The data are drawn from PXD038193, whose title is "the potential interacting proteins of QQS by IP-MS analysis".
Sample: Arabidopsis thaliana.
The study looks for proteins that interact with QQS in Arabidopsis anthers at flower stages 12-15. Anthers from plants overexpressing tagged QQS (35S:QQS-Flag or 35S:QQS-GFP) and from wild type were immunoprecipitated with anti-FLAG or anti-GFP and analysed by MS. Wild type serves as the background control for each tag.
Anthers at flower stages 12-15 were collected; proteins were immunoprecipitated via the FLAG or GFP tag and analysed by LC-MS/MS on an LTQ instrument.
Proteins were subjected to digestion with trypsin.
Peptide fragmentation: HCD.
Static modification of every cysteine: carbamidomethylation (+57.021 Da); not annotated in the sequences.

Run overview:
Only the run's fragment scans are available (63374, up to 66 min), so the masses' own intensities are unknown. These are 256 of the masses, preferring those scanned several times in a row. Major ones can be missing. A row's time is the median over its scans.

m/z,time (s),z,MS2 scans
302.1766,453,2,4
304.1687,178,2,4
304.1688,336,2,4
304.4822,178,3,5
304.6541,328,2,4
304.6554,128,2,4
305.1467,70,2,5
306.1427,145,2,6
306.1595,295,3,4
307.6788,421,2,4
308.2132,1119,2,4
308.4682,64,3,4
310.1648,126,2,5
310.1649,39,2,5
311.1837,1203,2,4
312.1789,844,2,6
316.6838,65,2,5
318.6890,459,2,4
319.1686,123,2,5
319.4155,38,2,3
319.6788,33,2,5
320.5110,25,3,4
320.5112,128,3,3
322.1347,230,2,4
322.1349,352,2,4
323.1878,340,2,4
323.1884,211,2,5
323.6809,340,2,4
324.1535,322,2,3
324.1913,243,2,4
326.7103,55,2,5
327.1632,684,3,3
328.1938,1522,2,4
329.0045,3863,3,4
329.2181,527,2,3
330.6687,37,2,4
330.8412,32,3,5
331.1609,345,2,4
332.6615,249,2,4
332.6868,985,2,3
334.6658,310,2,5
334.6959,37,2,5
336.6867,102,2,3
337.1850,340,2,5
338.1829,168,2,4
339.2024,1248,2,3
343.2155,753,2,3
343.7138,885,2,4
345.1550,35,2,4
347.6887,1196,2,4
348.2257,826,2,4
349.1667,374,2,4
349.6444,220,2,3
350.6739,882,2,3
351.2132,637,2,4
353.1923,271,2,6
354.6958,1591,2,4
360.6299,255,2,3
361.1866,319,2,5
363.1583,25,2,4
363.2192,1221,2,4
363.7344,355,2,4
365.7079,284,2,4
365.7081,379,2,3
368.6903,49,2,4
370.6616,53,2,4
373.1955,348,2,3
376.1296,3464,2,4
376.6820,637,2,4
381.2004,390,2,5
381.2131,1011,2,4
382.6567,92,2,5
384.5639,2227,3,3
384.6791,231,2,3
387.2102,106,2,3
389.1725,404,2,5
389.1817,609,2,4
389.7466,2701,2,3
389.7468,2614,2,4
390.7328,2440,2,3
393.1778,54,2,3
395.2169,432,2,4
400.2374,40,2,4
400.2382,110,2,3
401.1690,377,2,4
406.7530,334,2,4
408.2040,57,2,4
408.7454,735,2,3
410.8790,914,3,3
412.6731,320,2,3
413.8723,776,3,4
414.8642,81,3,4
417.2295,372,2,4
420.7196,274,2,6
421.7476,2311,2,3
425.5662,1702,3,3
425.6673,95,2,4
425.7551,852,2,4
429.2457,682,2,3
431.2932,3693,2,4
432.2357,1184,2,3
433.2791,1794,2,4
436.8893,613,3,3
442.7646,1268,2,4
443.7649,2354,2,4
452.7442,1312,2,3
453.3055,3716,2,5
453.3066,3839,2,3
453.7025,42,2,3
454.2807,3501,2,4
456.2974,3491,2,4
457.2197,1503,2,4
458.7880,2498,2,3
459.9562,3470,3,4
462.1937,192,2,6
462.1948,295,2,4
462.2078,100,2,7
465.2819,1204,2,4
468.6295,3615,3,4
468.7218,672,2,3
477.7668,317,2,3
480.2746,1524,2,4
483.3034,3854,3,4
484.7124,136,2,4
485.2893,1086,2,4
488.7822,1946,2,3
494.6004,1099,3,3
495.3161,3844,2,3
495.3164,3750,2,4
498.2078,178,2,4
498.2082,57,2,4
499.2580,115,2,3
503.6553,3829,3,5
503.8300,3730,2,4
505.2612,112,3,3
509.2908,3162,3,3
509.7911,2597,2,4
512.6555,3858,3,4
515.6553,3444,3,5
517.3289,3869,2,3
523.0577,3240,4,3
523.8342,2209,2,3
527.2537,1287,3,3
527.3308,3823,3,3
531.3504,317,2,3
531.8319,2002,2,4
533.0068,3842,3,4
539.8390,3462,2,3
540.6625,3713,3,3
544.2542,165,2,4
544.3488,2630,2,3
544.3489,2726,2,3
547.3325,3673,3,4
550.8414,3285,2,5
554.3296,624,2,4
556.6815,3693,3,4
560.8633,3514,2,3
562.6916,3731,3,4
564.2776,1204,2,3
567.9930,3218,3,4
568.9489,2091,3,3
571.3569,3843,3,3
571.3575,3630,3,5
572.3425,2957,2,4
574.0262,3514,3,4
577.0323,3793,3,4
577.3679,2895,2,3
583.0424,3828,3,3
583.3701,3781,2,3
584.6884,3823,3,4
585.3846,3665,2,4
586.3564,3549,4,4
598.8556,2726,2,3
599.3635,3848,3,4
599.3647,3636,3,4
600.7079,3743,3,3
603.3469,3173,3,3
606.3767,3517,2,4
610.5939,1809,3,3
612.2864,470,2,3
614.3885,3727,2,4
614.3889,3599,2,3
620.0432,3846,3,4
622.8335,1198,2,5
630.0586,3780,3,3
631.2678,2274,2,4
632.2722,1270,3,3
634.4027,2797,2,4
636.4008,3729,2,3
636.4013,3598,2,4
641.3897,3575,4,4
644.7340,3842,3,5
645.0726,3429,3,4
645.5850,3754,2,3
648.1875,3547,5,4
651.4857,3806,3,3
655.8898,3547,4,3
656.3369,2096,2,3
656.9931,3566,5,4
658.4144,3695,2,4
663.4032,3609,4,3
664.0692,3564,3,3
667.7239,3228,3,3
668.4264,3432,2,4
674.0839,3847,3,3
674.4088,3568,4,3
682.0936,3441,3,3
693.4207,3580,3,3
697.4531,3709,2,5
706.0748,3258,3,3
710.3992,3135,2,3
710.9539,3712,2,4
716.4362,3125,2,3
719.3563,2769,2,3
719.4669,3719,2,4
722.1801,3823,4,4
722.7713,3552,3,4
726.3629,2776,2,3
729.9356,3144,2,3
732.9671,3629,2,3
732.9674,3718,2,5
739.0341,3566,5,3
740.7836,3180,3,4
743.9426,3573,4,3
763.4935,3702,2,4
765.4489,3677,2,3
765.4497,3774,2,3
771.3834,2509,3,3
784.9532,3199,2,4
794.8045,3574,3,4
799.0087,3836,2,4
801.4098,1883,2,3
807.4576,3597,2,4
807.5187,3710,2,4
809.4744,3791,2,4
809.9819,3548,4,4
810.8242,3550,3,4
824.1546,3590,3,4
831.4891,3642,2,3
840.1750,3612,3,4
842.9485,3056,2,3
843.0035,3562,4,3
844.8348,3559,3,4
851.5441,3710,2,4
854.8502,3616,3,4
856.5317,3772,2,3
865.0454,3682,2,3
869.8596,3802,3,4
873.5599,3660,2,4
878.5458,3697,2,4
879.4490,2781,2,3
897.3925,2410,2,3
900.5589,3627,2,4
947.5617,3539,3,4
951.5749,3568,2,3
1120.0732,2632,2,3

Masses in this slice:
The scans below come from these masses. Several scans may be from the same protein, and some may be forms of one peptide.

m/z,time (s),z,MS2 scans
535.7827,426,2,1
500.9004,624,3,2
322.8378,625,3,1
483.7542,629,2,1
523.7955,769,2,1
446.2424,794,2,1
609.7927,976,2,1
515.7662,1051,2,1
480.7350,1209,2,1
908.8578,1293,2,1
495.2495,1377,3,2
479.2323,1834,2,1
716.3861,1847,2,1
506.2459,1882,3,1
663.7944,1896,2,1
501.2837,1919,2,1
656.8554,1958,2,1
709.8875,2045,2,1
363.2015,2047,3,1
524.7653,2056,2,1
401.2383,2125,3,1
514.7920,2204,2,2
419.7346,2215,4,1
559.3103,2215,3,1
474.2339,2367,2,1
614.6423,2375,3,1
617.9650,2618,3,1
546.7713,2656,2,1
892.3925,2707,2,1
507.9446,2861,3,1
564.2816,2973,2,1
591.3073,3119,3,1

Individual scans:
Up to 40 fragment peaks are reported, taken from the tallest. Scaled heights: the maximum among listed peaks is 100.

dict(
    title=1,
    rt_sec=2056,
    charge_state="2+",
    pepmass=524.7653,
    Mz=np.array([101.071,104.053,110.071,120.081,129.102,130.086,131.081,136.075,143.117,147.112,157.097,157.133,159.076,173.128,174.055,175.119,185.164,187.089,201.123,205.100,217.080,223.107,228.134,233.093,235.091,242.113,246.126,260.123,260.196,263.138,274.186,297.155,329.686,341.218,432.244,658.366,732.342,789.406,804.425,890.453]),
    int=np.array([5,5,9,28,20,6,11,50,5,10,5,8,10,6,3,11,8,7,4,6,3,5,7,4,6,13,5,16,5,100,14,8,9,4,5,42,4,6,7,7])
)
Assigned peaks:
mz,ion
175.119,y1 +R
658.366,y5
329.686,y5 2+
789.406,y6 +M
890.453,y7 +T
159.076,b2 +SA
260.123,b3 +T
242.113,b3-H2O
131.081,a2
104.053,immonium M
Suggested sequence: SATMPSWIR
Confidence in the match: 98%

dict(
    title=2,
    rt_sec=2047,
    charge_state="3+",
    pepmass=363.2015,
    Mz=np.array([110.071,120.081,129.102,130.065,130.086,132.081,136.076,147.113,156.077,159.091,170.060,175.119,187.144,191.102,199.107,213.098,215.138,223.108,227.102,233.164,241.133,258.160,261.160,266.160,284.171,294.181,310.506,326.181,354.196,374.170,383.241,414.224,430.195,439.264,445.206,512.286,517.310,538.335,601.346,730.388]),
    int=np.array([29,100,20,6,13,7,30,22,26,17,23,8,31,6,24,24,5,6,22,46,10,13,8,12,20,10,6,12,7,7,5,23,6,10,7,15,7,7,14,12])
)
Assigned peaks:
mz,ion
147.113,y1 +K
284.171,y2 +H
383.241,y3 +V
601.346,y5 +FA
730.388,y6 +E
414.224,y7 2+ +P
261.160,b2 +LF
129.102,y1-H2O
130.086,y1-NH3
266.160,y2-H2O
233.164,a2
199.107,int(PE-CO)
227.102,int(PE)
374.170,int(FPE)
445.206,int(PEFA)
110.071,immonium H
120.081,immonium F
Suggested sequence: LFPEFAVHK
Confidence in the match: 99%

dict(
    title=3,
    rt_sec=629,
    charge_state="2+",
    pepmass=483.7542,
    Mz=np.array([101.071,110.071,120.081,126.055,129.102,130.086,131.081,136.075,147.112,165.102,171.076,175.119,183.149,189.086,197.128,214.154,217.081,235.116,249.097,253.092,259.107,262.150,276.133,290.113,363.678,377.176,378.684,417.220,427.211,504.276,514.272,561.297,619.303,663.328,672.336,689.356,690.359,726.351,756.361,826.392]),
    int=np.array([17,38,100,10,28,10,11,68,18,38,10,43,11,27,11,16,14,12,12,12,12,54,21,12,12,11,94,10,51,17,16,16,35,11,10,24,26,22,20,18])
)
Assigned peaks:
mz,ion
175.119,y1 +R
504.276,y4 +ISE
619.303,y5 +D
756.361,y6 +H
378.684,y6 2+
427.211,y7 2+ +P
183.149,a2
110.071,immonium H
Suggested sequence: LPHDISER
Confidence in the match: 99%

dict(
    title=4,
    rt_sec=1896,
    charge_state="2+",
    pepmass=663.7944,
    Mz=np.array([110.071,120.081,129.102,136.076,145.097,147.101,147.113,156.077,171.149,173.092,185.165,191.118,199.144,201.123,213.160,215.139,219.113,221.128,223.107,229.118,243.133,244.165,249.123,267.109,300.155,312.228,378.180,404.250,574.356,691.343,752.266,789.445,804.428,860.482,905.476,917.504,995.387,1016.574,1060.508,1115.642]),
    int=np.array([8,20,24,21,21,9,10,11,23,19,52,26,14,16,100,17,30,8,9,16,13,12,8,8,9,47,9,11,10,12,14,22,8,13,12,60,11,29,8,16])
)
Assigned peaks:
mz,ion
156.077,y1 +H
752.266,y6
995.387,y9 +GSV
219.113,b2 +AF
191.118,a2
110.071,immonium H
120.081,immonium F
136.076,immonium Y
Suggested sequence: AFLGSVSDYCAH
Confidence in the match: 70%

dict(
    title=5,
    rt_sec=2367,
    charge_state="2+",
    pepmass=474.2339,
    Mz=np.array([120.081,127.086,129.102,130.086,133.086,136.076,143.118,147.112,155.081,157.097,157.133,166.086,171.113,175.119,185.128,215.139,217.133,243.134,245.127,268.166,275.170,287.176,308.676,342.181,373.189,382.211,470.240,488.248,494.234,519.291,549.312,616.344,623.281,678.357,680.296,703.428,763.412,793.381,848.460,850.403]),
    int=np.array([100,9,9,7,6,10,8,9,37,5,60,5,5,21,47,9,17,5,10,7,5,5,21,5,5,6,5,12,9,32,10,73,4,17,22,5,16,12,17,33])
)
Assigned peaks:
mz,ion
175.119,y1 +R
494.234,y4 +FGD
623.281,y5 +E
680.296,y6 +G
793.381,y7 +L
850.403,y8 +G
155.081,b2 +PG
268.166,b3 +L
127.086,a2
120.081,immonium F
Suggested sequence: PGLGEFGDR
Confidence in the match: 99%

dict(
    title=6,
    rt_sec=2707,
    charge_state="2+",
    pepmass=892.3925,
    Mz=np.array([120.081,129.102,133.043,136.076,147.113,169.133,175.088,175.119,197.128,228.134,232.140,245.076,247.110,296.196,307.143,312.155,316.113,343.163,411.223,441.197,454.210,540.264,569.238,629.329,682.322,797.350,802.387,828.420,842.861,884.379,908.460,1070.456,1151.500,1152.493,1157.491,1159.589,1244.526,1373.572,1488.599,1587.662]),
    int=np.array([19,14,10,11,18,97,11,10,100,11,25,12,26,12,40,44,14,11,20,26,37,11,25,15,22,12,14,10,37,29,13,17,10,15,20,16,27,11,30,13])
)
Assigned peaks:
mz,ion
147.113,y1 +K
307.143,y2 +C
454.210,y3 +F
569.238,y4 +D
682.322,y5 +L
797.350,y6 +D
884.379,y7 +S
1070.456,y8 +W
1157.491,y9 +S
1244.526,y10 +S
1373.572,y11 +E
1488.599,y12 +D
1587.662,y13 +V
842.861,y14 2+ +P
197.128,b2 +VP
296.196,b3 +V
411.223,b4 +D
540.264,b5 +E
129.102,y1-H2O
169.133,a2
245.076,int(DE)
312.155,int(PVD)
441.197,int(PVDE)
120.081,immonium F
133.043,immonium C(cam)
Suggested sequence: VPVDESSWSDLDFCK
Confidence in the match: 99%

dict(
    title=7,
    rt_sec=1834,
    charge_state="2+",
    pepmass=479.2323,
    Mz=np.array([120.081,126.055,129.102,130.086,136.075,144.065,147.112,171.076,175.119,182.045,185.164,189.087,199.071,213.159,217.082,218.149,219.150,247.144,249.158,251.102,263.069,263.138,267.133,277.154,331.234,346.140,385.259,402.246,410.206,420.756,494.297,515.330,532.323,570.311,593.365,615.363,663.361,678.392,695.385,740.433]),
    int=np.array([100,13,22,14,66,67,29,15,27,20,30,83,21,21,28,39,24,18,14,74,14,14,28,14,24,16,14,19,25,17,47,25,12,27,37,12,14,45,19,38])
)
Assigned peaks:
mz,ion
175.119,y1 +R
385.259,y3 +PI
532.323,y4 +F
695.385,y5 +Y
263.069,b2 +DM(ox)
199.071,b2-CH4SO
120.081,immonium F
136.075,immonium Y
Suggested sequence: DM(ox)YFPIR
Confidence in the match: 55%

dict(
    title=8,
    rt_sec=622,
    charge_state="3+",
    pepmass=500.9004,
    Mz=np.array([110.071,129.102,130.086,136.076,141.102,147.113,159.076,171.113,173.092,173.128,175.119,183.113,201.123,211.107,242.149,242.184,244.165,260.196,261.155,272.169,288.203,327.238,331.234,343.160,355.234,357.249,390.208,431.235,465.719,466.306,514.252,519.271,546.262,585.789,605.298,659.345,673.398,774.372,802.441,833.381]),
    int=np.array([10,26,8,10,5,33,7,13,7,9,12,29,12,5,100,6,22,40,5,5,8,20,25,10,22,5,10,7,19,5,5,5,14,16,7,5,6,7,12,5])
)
Assigned peaks:
mz,ion
175.119,y1 +R
390.208,y3 +SQ
605.298,y5 +SQ
514.252,y9 2+
110.071,immonium H
Suggested sequence: CEALHGDISQSQR
Confidence in the match: 90%

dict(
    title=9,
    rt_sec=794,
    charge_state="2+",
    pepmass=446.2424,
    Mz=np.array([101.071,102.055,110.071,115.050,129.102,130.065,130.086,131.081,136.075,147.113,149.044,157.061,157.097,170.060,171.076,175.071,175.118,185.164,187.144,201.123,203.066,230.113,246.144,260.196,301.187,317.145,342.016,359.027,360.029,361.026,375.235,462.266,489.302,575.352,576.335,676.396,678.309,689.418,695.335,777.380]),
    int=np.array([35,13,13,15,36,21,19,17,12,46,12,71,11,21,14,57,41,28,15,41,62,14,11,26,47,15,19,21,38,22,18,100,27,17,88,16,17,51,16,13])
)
Assigned peaks:
mz,ion
147.113,y1 +K
260.196,y2 +L
489.302,y4 +TQ
576.335,y5 +S
689.418,y6 +L
203.066,b2 +SD
129.102,y1-H2O
130.086,y1-NH3
175.071,a2
317.145,int(STQ)
101.071,immonium Q
Suggested sequence: SDLSTQLK
Confidence in the match: 99%

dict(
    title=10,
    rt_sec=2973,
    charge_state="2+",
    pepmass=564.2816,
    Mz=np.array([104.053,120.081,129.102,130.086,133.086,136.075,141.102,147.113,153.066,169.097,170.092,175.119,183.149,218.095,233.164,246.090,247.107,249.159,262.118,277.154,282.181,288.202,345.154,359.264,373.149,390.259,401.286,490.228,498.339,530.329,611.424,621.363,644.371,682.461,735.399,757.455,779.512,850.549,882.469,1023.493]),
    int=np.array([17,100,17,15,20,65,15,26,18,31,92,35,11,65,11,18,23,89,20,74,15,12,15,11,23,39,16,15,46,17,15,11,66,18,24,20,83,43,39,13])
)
Assigned peaks:
mz,ion
147.113,y1 +K
359.264,y3 +LV
621.363,y5 +FD
735.399,y6 +N
882.469,y7 +F
246.090,b2 +NM
129.102,y1-H2O
130.086,y1-NH3
218.095,a2
490.228,int(NFDL)
104.053,immonium M
120.081,immonium F
Suggested sequence: NMFNFDLVK
Confidence in the match: 99%

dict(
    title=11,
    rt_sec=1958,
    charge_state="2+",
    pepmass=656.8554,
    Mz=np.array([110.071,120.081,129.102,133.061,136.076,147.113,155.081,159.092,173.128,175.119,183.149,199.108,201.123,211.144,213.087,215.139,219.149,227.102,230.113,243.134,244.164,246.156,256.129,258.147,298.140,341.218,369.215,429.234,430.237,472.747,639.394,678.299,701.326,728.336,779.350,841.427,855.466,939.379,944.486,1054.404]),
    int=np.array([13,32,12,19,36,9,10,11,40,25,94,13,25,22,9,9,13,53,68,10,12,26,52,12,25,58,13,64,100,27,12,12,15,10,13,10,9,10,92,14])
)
Assigned peaks:
mz,ion
147.113,y1 +K
244.164,y2 +P
944.486,y9
472.747,y9 2+
256.129,b3 +TGP
369.215,b4 +I
129.102,y1-H2O
341.218,a4
Suggested sequence: TGPIPGSLSQMPK
Confidence in the match: 55%

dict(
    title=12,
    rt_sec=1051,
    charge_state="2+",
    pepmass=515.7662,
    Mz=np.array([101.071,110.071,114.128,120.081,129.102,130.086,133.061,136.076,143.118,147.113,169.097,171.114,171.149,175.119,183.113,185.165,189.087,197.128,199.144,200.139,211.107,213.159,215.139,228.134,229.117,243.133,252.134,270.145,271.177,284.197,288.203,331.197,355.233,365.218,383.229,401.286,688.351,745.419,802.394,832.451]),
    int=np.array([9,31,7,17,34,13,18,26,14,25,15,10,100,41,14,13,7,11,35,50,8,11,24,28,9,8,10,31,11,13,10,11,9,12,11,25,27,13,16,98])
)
Assigned peaks:
mz,ion
147.113,y1 +K
688.351,y6
802.394,y7 +N
228.134,b2 +NL
129.102,y1-H2O
130.086,y1-NH3
211.107,b2-NH3
200.139,a2
Suggested sequence: NLNPSDIEK via the M+1 peak
Confidence in the match: 70%

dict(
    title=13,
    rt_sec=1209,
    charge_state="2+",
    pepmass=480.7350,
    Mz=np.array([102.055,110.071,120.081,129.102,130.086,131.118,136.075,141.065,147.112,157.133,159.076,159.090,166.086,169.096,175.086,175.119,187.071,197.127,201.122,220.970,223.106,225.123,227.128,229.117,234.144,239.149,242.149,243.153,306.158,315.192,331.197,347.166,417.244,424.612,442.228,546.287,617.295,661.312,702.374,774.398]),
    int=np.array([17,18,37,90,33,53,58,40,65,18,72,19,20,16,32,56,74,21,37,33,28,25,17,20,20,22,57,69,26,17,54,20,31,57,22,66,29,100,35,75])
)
Assigned peaks:
mz,ion
175.119,y1 +R
417.244,y3 +LE
546.287,y4 +E
661.312,y5 +D
774.398,y6 +L
187.071,b2 +GE
159.076,a2
102.055,immonium E
Suggested sequence: GELDELER
Confidence in the match: 90%

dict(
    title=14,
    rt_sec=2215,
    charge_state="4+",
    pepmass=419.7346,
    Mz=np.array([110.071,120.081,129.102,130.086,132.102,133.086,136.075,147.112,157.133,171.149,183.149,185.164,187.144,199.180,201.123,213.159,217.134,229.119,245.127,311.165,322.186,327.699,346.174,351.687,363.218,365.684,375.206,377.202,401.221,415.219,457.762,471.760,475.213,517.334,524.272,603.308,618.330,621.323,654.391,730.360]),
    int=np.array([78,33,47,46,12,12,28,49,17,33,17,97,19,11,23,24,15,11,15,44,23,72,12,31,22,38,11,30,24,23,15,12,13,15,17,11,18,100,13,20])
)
Assigned peaks:
mz,ion
147.112,y1 +K
377.202,y3 +TE
524.272,y4 +F
621.323,y5 +P
311.165,y5 2+
618.330,y11 2+
213.159,b2 +LV
471.760,b9 2+
129.102,y1-H2O
130.086,y1-NH3
603.308,y5-H2O
185.164,a2
201.123,int(VE-CO)
217.134,int(PF-CO)
229.119,int(VE)
245.127,int(PF)
346.174,int(PFT)
110.071,immonium H
120.081,immonium F
Suggested sequence: LVVEHGLGHLPFTEK
Confidence in the match: 99%

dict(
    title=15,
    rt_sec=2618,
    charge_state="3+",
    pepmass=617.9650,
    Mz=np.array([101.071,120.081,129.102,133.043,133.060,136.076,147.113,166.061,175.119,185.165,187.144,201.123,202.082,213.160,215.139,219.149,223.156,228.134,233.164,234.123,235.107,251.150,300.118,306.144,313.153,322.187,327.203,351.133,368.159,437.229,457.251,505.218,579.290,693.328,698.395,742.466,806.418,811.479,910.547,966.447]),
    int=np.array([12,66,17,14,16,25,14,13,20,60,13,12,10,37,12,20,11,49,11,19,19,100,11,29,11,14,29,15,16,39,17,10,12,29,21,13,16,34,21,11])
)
Assigned peaks:
mz,ion
175.119,y1 +R
322.187,y2 +F
579.290,y4 +QE
693.328,y5 +N
806.418,y6 +L
966.447,y7 +C
213.160,b2 +IV
185.165,a2
101.071,immonium Q
120.081,immonium F
133.043,immonium C(cam)
Suggested sequence: IVTSEIDQCLNQEFR
Confidence in the match: 90%

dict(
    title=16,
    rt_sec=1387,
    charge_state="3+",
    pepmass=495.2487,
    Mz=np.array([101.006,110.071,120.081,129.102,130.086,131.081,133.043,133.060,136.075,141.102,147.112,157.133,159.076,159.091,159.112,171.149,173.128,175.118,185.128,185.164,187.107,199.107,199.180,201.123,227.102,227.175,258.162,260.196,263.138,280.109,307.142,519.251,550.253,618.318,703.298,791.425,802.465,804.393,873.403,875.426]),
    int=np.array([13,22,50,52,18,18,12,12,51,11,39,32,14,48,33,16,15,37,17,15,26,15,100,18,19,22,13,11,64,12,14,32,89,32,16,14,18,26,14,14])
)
Assigned peaks:
mz,ion
147.112,y1 +K
307.142,y2 +C
703.298,y5 +HCV
873.403,y7 +GI
550.253,y9 2+ +PE
227.175,b2 +LI
129.102,y1-H2O
130.086,y1-NH3
199.180,a2
110.071,immonium H
133.043,immonium C(cam)
Suggested sequence: LISAPEGIHCVCK
Confidence in the match: 90%

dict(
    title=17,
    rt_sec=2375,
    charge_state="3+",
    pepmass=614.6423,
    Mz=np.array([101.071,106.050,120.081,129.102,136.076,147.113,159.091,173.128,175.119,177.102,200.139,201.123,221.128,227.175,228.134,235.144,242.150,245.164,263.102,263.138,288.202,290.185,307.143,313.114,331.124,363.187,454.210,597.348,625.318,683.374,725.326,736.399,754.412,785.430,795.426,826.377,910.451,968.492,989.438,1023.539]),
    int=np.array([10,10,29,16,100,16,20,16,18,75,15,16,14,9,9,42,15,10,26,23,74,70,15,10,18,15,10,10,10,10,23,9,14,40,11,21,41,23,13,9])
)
Assigned peaks:
mz,ion
147.113,y1 +K
307.143,y2 +C
454.210,y3 +F
725.326,y6 +GVD
826.377,y7 +T
989.438,y8 +Y
228.134,b2 +QV
683.374,b7
754.412,b8 +A
129.102,y1-H2O
736.399,b8-H2O
101.071,a1
200.139,a2
120.081,immonium F
136.076,immonium Y
Suggested sequence: QVVTPTGAVYTGVDFCK
Confidence in the match: 99%

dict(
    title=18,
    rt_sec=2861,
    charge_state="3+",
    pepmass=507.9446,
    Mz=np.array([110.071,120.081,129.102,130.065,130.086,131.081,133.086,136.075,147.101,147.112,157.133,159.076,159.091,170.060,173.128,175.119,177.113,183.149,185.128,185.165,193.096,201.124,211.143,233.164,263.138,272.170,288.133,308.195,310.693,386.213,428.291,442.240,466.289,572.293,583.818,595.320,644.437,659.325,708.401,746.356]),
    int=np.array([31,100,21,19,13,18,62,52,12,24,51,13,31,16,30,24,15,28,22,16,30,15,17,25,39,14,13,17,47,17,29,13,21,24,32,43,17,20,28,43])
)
Assigned peaks:
mz,ion
175.119,y1 +R
272.170,y2 +P
386.213,y3 +N
572.293,y4 +W
659.325,y5 +S
746.356,y6 +S
583.818,y10 2+
185.128,b2 +AL
157.133,a2
308.195,int(PPL)
159.091,immonium W
Suggested sequence: ALGNPPLLSSWNPR
Confidence in the match: 99%

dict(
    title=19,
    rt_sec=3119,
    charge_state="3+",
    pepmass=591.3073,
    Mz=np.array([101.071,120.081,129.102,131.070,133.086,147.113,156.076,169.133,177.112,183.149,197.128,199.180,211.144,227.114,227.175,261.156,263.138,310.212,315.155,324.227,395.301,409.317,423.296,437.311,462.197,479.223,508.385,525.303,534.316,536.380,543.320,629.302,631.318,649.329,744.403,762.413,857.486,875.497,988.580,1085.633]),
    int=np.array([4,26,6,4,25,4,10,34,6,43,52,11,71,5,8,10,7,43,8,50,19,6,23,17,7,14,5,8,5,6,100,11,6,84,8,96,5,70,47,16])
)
Assigned peaks:
mz,ion
156.076,y1 +H
227.114,y2 +A
629.302,y6
315.155,y6 2+
211.144,b2 +IP
525.303,b6
183.149,a2
101.071,immonium Q
120.081,immonium F
Suggested sequence: IPSGGLLQTFEPSAFAH
Confidence in the match: 55%

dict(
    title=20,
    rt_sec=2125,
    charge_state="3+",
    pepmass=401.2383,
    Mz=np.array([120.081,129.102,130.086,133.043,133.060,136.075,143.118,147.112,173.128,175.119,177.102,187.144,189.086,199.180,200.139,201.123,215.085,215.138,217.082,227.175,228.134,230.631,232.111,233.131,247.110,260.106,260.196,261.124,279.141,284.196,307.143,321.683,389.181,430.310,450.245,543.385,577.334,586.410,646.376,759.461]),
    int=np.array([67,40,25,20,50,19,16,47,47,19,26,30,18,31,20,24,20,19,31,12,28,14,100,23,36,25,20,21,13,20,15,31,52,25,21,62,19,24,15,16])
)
Assigned peaks:
mz,ion
147.112,y1 +K
646.376,y5
759.461,y6 +L
201.123,b2 +LS
129.102,y1-H2O
130.086,y1-NH3
173.128,a2
Suggested sequence: LSELLEELKK
Confidence in the match: 65%
Also possible: LSELLGIEVTK (25%)

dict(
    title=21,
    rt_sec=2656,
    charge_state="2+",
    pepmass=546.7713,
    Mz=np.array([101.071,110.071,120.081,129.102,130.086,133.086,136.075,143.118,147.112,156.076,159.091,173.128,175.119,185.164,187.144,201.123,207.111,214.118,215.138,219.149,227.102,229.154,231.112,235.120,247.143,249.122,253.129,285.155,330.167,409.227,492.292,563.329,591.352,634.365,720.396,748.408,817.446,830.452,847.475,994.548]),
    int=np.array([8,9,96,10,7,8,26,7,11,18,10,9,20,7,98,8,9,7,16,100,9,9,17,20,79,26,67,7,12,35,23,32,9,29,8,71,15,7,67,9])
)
Assigned peaks:
mz,ion
156.076,y1 +H
253.129,y2 +P
215.138,b2 +TL
330.167,b3 +D
235.120,y2-H2O
187.144,a2
110.071,immonium H
120.081,immonium F
136.075,immonium Y
Suggested sequence: TLDFSYLPH
Confidence in the match: 45%

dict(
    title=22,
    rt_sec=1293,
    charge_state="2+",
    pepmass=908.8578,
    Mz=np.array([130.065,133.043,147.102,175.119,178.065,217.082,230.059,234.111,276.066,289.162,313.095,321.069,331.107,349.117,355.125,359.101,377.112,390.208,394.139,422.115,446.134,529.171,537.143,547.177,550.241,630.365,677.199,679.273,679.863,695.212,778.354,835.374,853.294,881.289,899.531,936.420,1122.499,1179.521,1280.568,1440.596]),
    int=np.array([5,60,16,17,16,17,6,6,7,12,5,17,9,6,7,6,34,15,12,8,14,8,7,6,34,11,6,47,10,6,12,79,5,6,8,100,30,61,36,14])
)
Assigned peaks:
mz,ion
175.119,y1 +R
289.162,y2 +N
390.208,y3 +T
550.241,y4 +C
778.354,y6 +VE
835.374,y7 +G
936.420,y8 +T
1122.499,y9 +W
1179.521,y10 +G
1280.568,y11 +T
1440.596,y12 +C
217.082,b2 +TD
377.112,b3 +C
537.143,b4 +C
695.212,b6 +TG
881.289,b7 +W
359.101,b3-H2O
677.199,b6-H2O
349.117,a3
853.294,a7
276.066,int(DC)
321.069,int(CC)
422.115,int(CCT)
133.043,immonium C(cam)
Suggested sequence: TDCCTGWTGVECTNR
Confidence in the match: 99%

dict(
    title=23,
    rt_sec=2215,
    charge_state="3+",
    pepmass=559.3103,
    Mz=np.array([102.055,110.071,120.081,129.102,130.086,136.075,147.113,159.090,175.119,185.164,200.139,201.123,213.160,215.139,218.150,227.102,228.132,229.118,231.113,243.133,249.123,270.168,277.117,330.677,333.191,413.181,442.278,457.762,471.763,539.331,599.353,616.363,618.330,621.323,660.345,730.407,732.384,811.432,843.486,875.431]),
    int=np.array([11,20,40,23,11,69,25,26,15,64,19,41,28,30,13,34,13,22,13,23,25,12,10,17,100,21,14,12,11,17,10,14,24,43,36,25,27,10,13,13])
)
Same neutral mass as scan 14, in a different charge state and at about the same time. The peaks in common include that scan's b2, b9 2+, y1, y5 and y11 2+.
Assigned peaks:
mz,ion
147.113,y1 +K
621.323,y5
618.330,y11 2+
732.384,y13 2+ +VE
213.160,b2 +LV
471.763,b9 2+
129.102,y1-H2O
130.086,y1-NH3
185.164,a2
228.132,int(GLG)
102.055,immonium E
110.071,immonium H
120.081,immonium F
Suggested sequence: LVVEHGLGHLPFTEK
Confidence in the match: 90%

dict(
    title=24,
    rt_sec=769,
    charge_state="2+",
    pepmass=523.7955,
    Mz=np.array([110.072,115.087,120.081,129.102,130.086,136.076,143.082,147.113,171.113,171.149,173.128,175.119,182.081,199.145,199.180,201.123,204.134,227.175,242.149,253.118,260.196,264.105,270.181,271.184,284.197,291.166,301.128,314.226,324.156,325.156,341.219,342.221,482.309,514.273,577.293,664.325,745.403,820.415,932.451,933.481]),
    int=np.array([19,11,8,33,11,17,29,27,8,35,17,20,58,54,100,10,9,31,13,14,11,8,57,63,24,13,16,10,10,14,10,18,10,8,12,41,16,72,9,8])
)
Assigned peaks:
mz,ion
147.113,y1 +K
204.134,y2 +G
291.166,y3 +S
577.293,y7
664.325,y8 +S
820.415,y10 +GV
227.175,b2 +II
284.197,b3 +G
129.102,y1-H2O
130.086,y1-NH3
324.156,y8-NH3 2+
199.180,a2
270.181,int(IGV)
Suggested sequence: IIGVSGGTASGK
Confidence in the match: 99%

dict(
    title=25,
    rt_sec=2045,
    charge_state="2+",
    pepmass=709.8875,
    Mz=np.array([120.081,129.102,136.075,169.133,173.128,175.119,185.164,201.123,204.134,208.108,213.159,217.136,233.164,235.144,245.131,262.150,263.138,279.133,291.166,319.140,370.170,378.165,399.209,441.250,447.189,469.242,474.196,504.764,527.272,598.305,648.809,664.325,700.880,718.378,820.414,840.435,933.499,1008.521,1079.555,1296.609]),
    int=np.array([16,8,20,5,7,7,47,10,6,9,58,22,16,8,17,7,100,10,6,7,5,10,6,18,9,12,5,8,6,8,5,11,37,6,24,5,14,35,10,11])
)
Compared with scan 24, the neutral mass is about 372.18 Da heavier. Shared peaks include scan 24's y2, y3, y8 and y10.
Assigned peaks:
mz,ion
204.134,y2 +GK
291.166,y3 +S
664.325,y8
820.414,y10 +GV
933.499,y11 +I
129.102,y1-H2O
208.108,b2-H2O
469.242,b4-NH3
700.880,parent-H2O 2+
120.081,immonium F
Suggested sequence: QPFIIGVSGGTASGK
Confidence in the match: 90%

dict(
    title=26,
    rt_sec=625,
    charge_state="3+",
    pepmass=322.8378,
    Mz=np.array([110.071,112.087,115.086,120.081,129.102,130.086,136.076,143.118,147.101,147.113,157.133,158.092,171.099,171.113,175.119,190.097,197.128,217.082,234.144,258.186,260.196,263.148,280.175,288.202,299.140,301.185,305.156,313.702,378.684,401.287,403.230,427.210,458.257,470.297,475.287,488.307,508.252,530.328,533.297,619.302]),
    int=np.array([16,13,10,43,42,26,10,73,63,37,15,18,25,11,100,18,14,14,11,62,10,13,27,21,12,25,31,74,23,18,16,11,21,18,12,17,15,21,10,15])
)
The same neutral mass as scan 3, at another charge and at about the same time. Shared peaks include that scan's y1, y5, y6 2+ and y7 2+.
Assigned peaks:
mz,ion
175.119,y1 +R
619.302,y5
378.684,y6 2+ +H
427.210,y7 2+ +P
158.092,y1-NH3
110.071,immonium H
112.087,immonium R-NH3
Suggested sequence: LPHDISER
Confidence in the match: 98%

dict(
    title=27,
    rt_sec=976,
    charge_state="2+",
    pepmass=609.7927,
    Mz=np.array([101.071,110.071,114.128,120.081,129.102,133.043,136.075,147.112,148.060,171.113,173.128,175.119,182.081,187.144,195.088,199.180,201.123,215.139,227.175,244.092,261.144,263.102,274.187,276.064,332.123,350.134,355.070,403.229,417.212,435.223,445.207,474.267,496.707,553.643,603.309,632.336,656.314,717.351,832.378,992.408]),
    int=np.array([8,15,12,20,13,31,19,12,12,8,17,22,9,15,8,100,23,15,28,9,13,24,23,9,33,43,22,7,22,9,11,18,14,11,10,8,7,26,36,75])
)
Assigned peaks:
mz,ion
175.119,y1 +R
274.187,y2 +V
403.229,y3 +E
474.267,y4 +A
603.309,y5 +E
717.351,y6 +N
832.378,y7 +D
992.408,y8 +C
496.707,y8 2+
227.175,b2 +LL
199.180,a2
244.092,int(NE)
276.064,int(CD)
133.043,immonium C(cam)
Suggested sequence: LLCDNEAEVR
Confidence in the match: 99%

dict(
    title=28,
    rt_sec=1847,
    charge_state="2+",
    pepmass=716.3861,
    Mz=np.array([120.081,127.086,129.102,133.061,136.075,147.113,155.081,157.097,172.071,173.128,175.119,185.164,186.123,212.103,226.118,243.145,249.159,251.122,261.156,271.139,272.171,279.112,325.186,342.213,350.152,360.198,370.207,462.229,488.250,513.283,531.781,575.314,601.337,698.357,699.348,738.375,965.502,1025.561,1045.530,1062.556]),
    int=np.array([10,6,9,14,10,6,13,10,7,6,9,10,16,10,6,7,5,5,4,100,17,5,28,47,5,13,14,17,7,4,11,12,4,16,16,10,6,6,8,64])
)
Assigned peaks:
mz,ion
147.113,y1 +K
261.156,y2 +N
462.229,y4 +SN
575.314,y5 +L
738.375,y6 +Y
965.502,y8 +NL
1062.556,y9 +P
531.781,y9 2+
157.097,b2 +VG
271.139,b3 +N
370.207,b4 +V
1045.530,y9-NH3
129.102,a2
243.145,a3
342.213,a4
172.071,int(GN)
212.103,int(PN)
325.186,int(PNL)
488.250,int(PNLY)
601.337,int(PNLYL)
136.075,immonium Y
Suggested sequence: VGNVPNLYLSNNK
Confidence in the match: 99%

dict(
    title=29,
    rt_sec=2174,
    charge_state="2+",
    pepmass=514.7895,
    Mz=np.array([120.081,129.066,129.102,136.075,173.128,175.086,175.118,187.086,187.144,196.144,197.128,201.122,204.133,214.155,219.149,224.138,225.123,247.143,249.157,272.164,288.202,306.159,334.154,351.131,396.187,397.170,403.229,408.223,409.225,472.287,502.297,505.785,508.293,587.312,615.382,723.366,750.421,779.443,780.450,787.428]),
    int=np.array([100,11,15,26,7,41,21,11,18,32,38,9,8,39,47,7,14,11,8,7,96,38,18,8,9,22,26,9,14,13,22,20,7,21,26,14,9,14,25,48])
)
Assigned peaks:
mz,ion
175.118,y1 +R
288.202,y2 +L
403.229,y3 +D
502.297,y4 +V
615.382,y5 +L
787.428,y7 +GD
224.138,b2-H2O
225.123,b2-NH3
396.187,b4-H2O
397.170,b4-NH3
723.366,b7-H2O
214.155,a2
505.785,parent-H2O 2+
Suggested sequence: QIGDLVDLR
Confidence in the match: 99%

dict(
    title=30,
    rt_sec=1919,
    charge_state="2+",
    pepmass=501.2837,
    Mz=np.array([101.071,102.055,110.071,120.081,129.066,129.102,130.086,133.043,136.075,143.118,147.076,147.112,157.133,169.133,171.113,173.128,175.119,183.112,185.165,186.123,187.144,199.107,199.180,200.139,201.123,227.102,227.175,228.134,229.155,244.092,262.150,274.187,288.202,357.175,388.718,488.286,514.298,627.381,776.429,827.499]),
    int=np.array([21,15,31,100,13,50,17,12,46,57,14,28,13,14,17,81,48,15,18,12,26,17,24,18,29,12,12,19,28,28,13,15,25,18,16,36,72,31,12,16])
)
Assigned peaks:
mz,ion
175.119,y1 +R
288.202,y2 +I
514.298,y4 +PE
627.381,y5 +I
827.499,y7 +SI
244.092,b3-H2O
357.175,b4-H2O
147.076,a2
102.055,immonium E
Suggested sequence: SSSIIPEIR
Confidence in the match: 99%

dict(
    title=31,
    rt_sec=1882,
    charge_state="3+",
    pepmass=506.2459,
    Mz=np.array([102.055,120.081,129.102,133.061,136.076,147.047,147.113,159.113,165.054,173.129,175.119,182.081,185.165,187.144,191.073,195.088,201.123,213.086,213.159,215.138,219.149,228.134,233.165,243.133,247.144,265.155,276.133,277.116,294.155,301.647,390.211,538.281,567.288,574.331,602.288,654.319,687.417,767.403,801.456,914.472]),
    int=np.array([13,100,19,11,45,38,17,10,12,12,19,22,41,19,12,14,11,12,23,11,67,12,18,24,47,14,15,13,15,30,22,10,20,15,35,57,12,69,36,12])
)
Assigned peaks:
mz,ion
175.119,y1 +R
390.211,y4 +ASG
602.288,y6 +PD
301.647,y6 2+
195.088,b2 +GH
294.155,b3 +V
538.281,b5 +ML
102.055,immonium E
120.081,immonium F
Suggested sequence: GHVMLFETPDASGR
Confidence in the match: 90%

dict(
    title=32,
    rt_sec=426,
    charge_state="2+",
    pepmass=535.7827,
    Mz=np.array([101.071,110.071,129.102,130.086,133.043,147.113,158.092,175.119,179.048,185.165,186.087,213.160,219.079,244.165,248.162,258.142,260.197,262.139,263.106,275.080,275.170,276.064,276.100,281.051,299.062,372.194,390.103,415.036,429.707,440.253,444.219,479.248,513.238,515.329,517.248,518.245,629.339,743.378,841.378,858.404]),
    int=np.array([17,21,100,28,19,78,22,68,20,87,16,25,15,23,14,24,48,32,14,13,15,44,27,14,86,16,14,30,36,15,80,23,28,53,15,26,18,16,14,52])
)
Assigned peaks:
mz,ion
175.119,y1 +R
444.219,y4 +PGD
629.339,y6 +GK
743.378,y7 +N
372.194,y7 2+
858.404,y8 +D
429.707,y8 2+
213.160,b2 +LV
158.092,y1-NH3
841.378,y8-NH3
185.165,a2
Suggested sequence: LVDNGKPGDR
Confidence in the match: 99%

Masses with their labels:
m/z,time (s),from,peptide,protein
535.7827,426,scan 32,LVDNGKPGDR,MCM4
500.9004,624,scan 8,CEALHGDISQSQR,RH53
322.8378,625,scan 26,LPHDISER,UKL1
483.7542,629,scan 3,LPHDISER,UKL1
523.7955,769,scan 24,IIGVSGGTASGK,UKL1
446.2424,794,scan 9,SDLSTQLK,RPL35C
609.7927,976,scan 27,LLCDNEAEVR,PP2AA3
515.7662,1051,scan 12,NLNPSDIEK via the M+1 peak (uncertain),"MCM4, if the peptide is right"
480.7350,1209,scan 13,GELDELER,VHA-D
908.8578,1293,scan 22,TDCCTGWTGVECTNR,FLR1
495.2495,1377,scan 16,LISAPEGIHCVCK,UKL1 (or a close relative)
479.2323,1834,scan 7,DM(ox)YFPIR (uncertain),"RPL35C, if the peptide is right"
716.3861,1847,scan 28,VGNVPNLYLSNNK,FLR1
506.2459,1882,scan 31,GHVMLFETPDASGR,NAD-dependent epimerase/dehydratase domain-containing protein (A0A654ERB4)
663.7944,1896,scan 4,AFLGSVSDYCAH (uncertain),"AT3G11930 protein (B9DG73), if the peptide is right"
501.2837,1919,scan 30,SSSIIPEIR,MCM4
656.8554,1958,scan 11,TGPIPGSLSQMPK (uncertain),"FLR1, if the peptide is right"
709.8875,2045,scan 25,QPFIIGVSGGTASGK,UKL1
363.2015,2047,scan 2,LFPEFAVHK,NAD-dependent epimerase/dehydratase domain-containing protein (A0A654ERB4)
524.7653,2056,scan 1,SATMPSWIR,RH53 (or a close relative)
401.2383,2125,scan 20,LSELLEELKK (uncertain),"MCM4, if the peptide is right"
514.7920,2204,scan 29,QIGDLVDLR,FLR1
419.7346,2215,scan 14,LVVEHGLGHLPFTEK,UKL1 (or a close relative)
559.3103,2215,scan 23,LVVEHGLGHLPFTEK,UKL1 (or a close relative)
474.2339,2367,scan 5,PGLGEFGDR,UKL1 (or a close relative)
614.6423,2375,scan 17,QVVTPTGAVYTGVDFCK,UKL1
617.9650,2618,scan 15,IVTSEIDQCLNQEFR,UKL1
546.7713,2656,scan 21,TLDFSYLPH (only a guess),"FLR1, if the peptide is right"
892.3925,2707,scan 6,VPVDESSWSDLDFCK,NAD-dependent epimerase/dehydratase domain-containing protein (A0A654ERB4)
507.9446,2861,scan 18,ALGNPPLLSSWNPR,FLR1
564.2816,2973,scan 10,NMFNFDLVK,FLR1
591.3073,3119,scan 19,IPSGGLLQTFEPSAFAH (uncertain),"FLR1, if the peptide is right"

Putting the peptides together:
- Scans 1 and 8: 2 peptides of DEAD-box ATP-dependent RNA helicase 53, mitochondrial (RH53, Q9LUW5). These scans cover residues 288-296 and 375-387 of its 616 residues. 1 of the peptides could also come from a close relative.
- Scans 2, 6 and 31: 3 peptides of NAD-dependent epimerase/dehydratase domain-containing protein (At2g02400, A0A654ERB4). These scans cover residues 138-152, 231-244 and 264-272 of its 318 residues.
- Scans 3, 5, 14, 15, 16, 17, 23, 24, 25 and 26: 8 peptides of Uridine/cytidine kinase UKL1, chloroplastic (UKL1, Q9FKS0). These scans cover residues 61-75, 311-342, 389-396, 433-445, 452-466 and 469-477 of its 486 residues. 3 of the peptides could also come from a close relative.
- Scans 10, 18, 22, 28 and 29: 5 peptides of Leucine-rich repeat protein FLOR 1 (FLR1, Q9LH52). These scans cover residues 38-66, 85-93, 187-199 and 245-253 of its 325 residues. Scans 11, 19 and 21 may belong here too.
- Scans 30 and 32: 2 peptides of DNA replication licensing factor MCM4 (MCM4, Q0WVF5). These scans cover residues 257-265 and 346-355 of its 847 residues. Scans 12 and 20 may belong here too.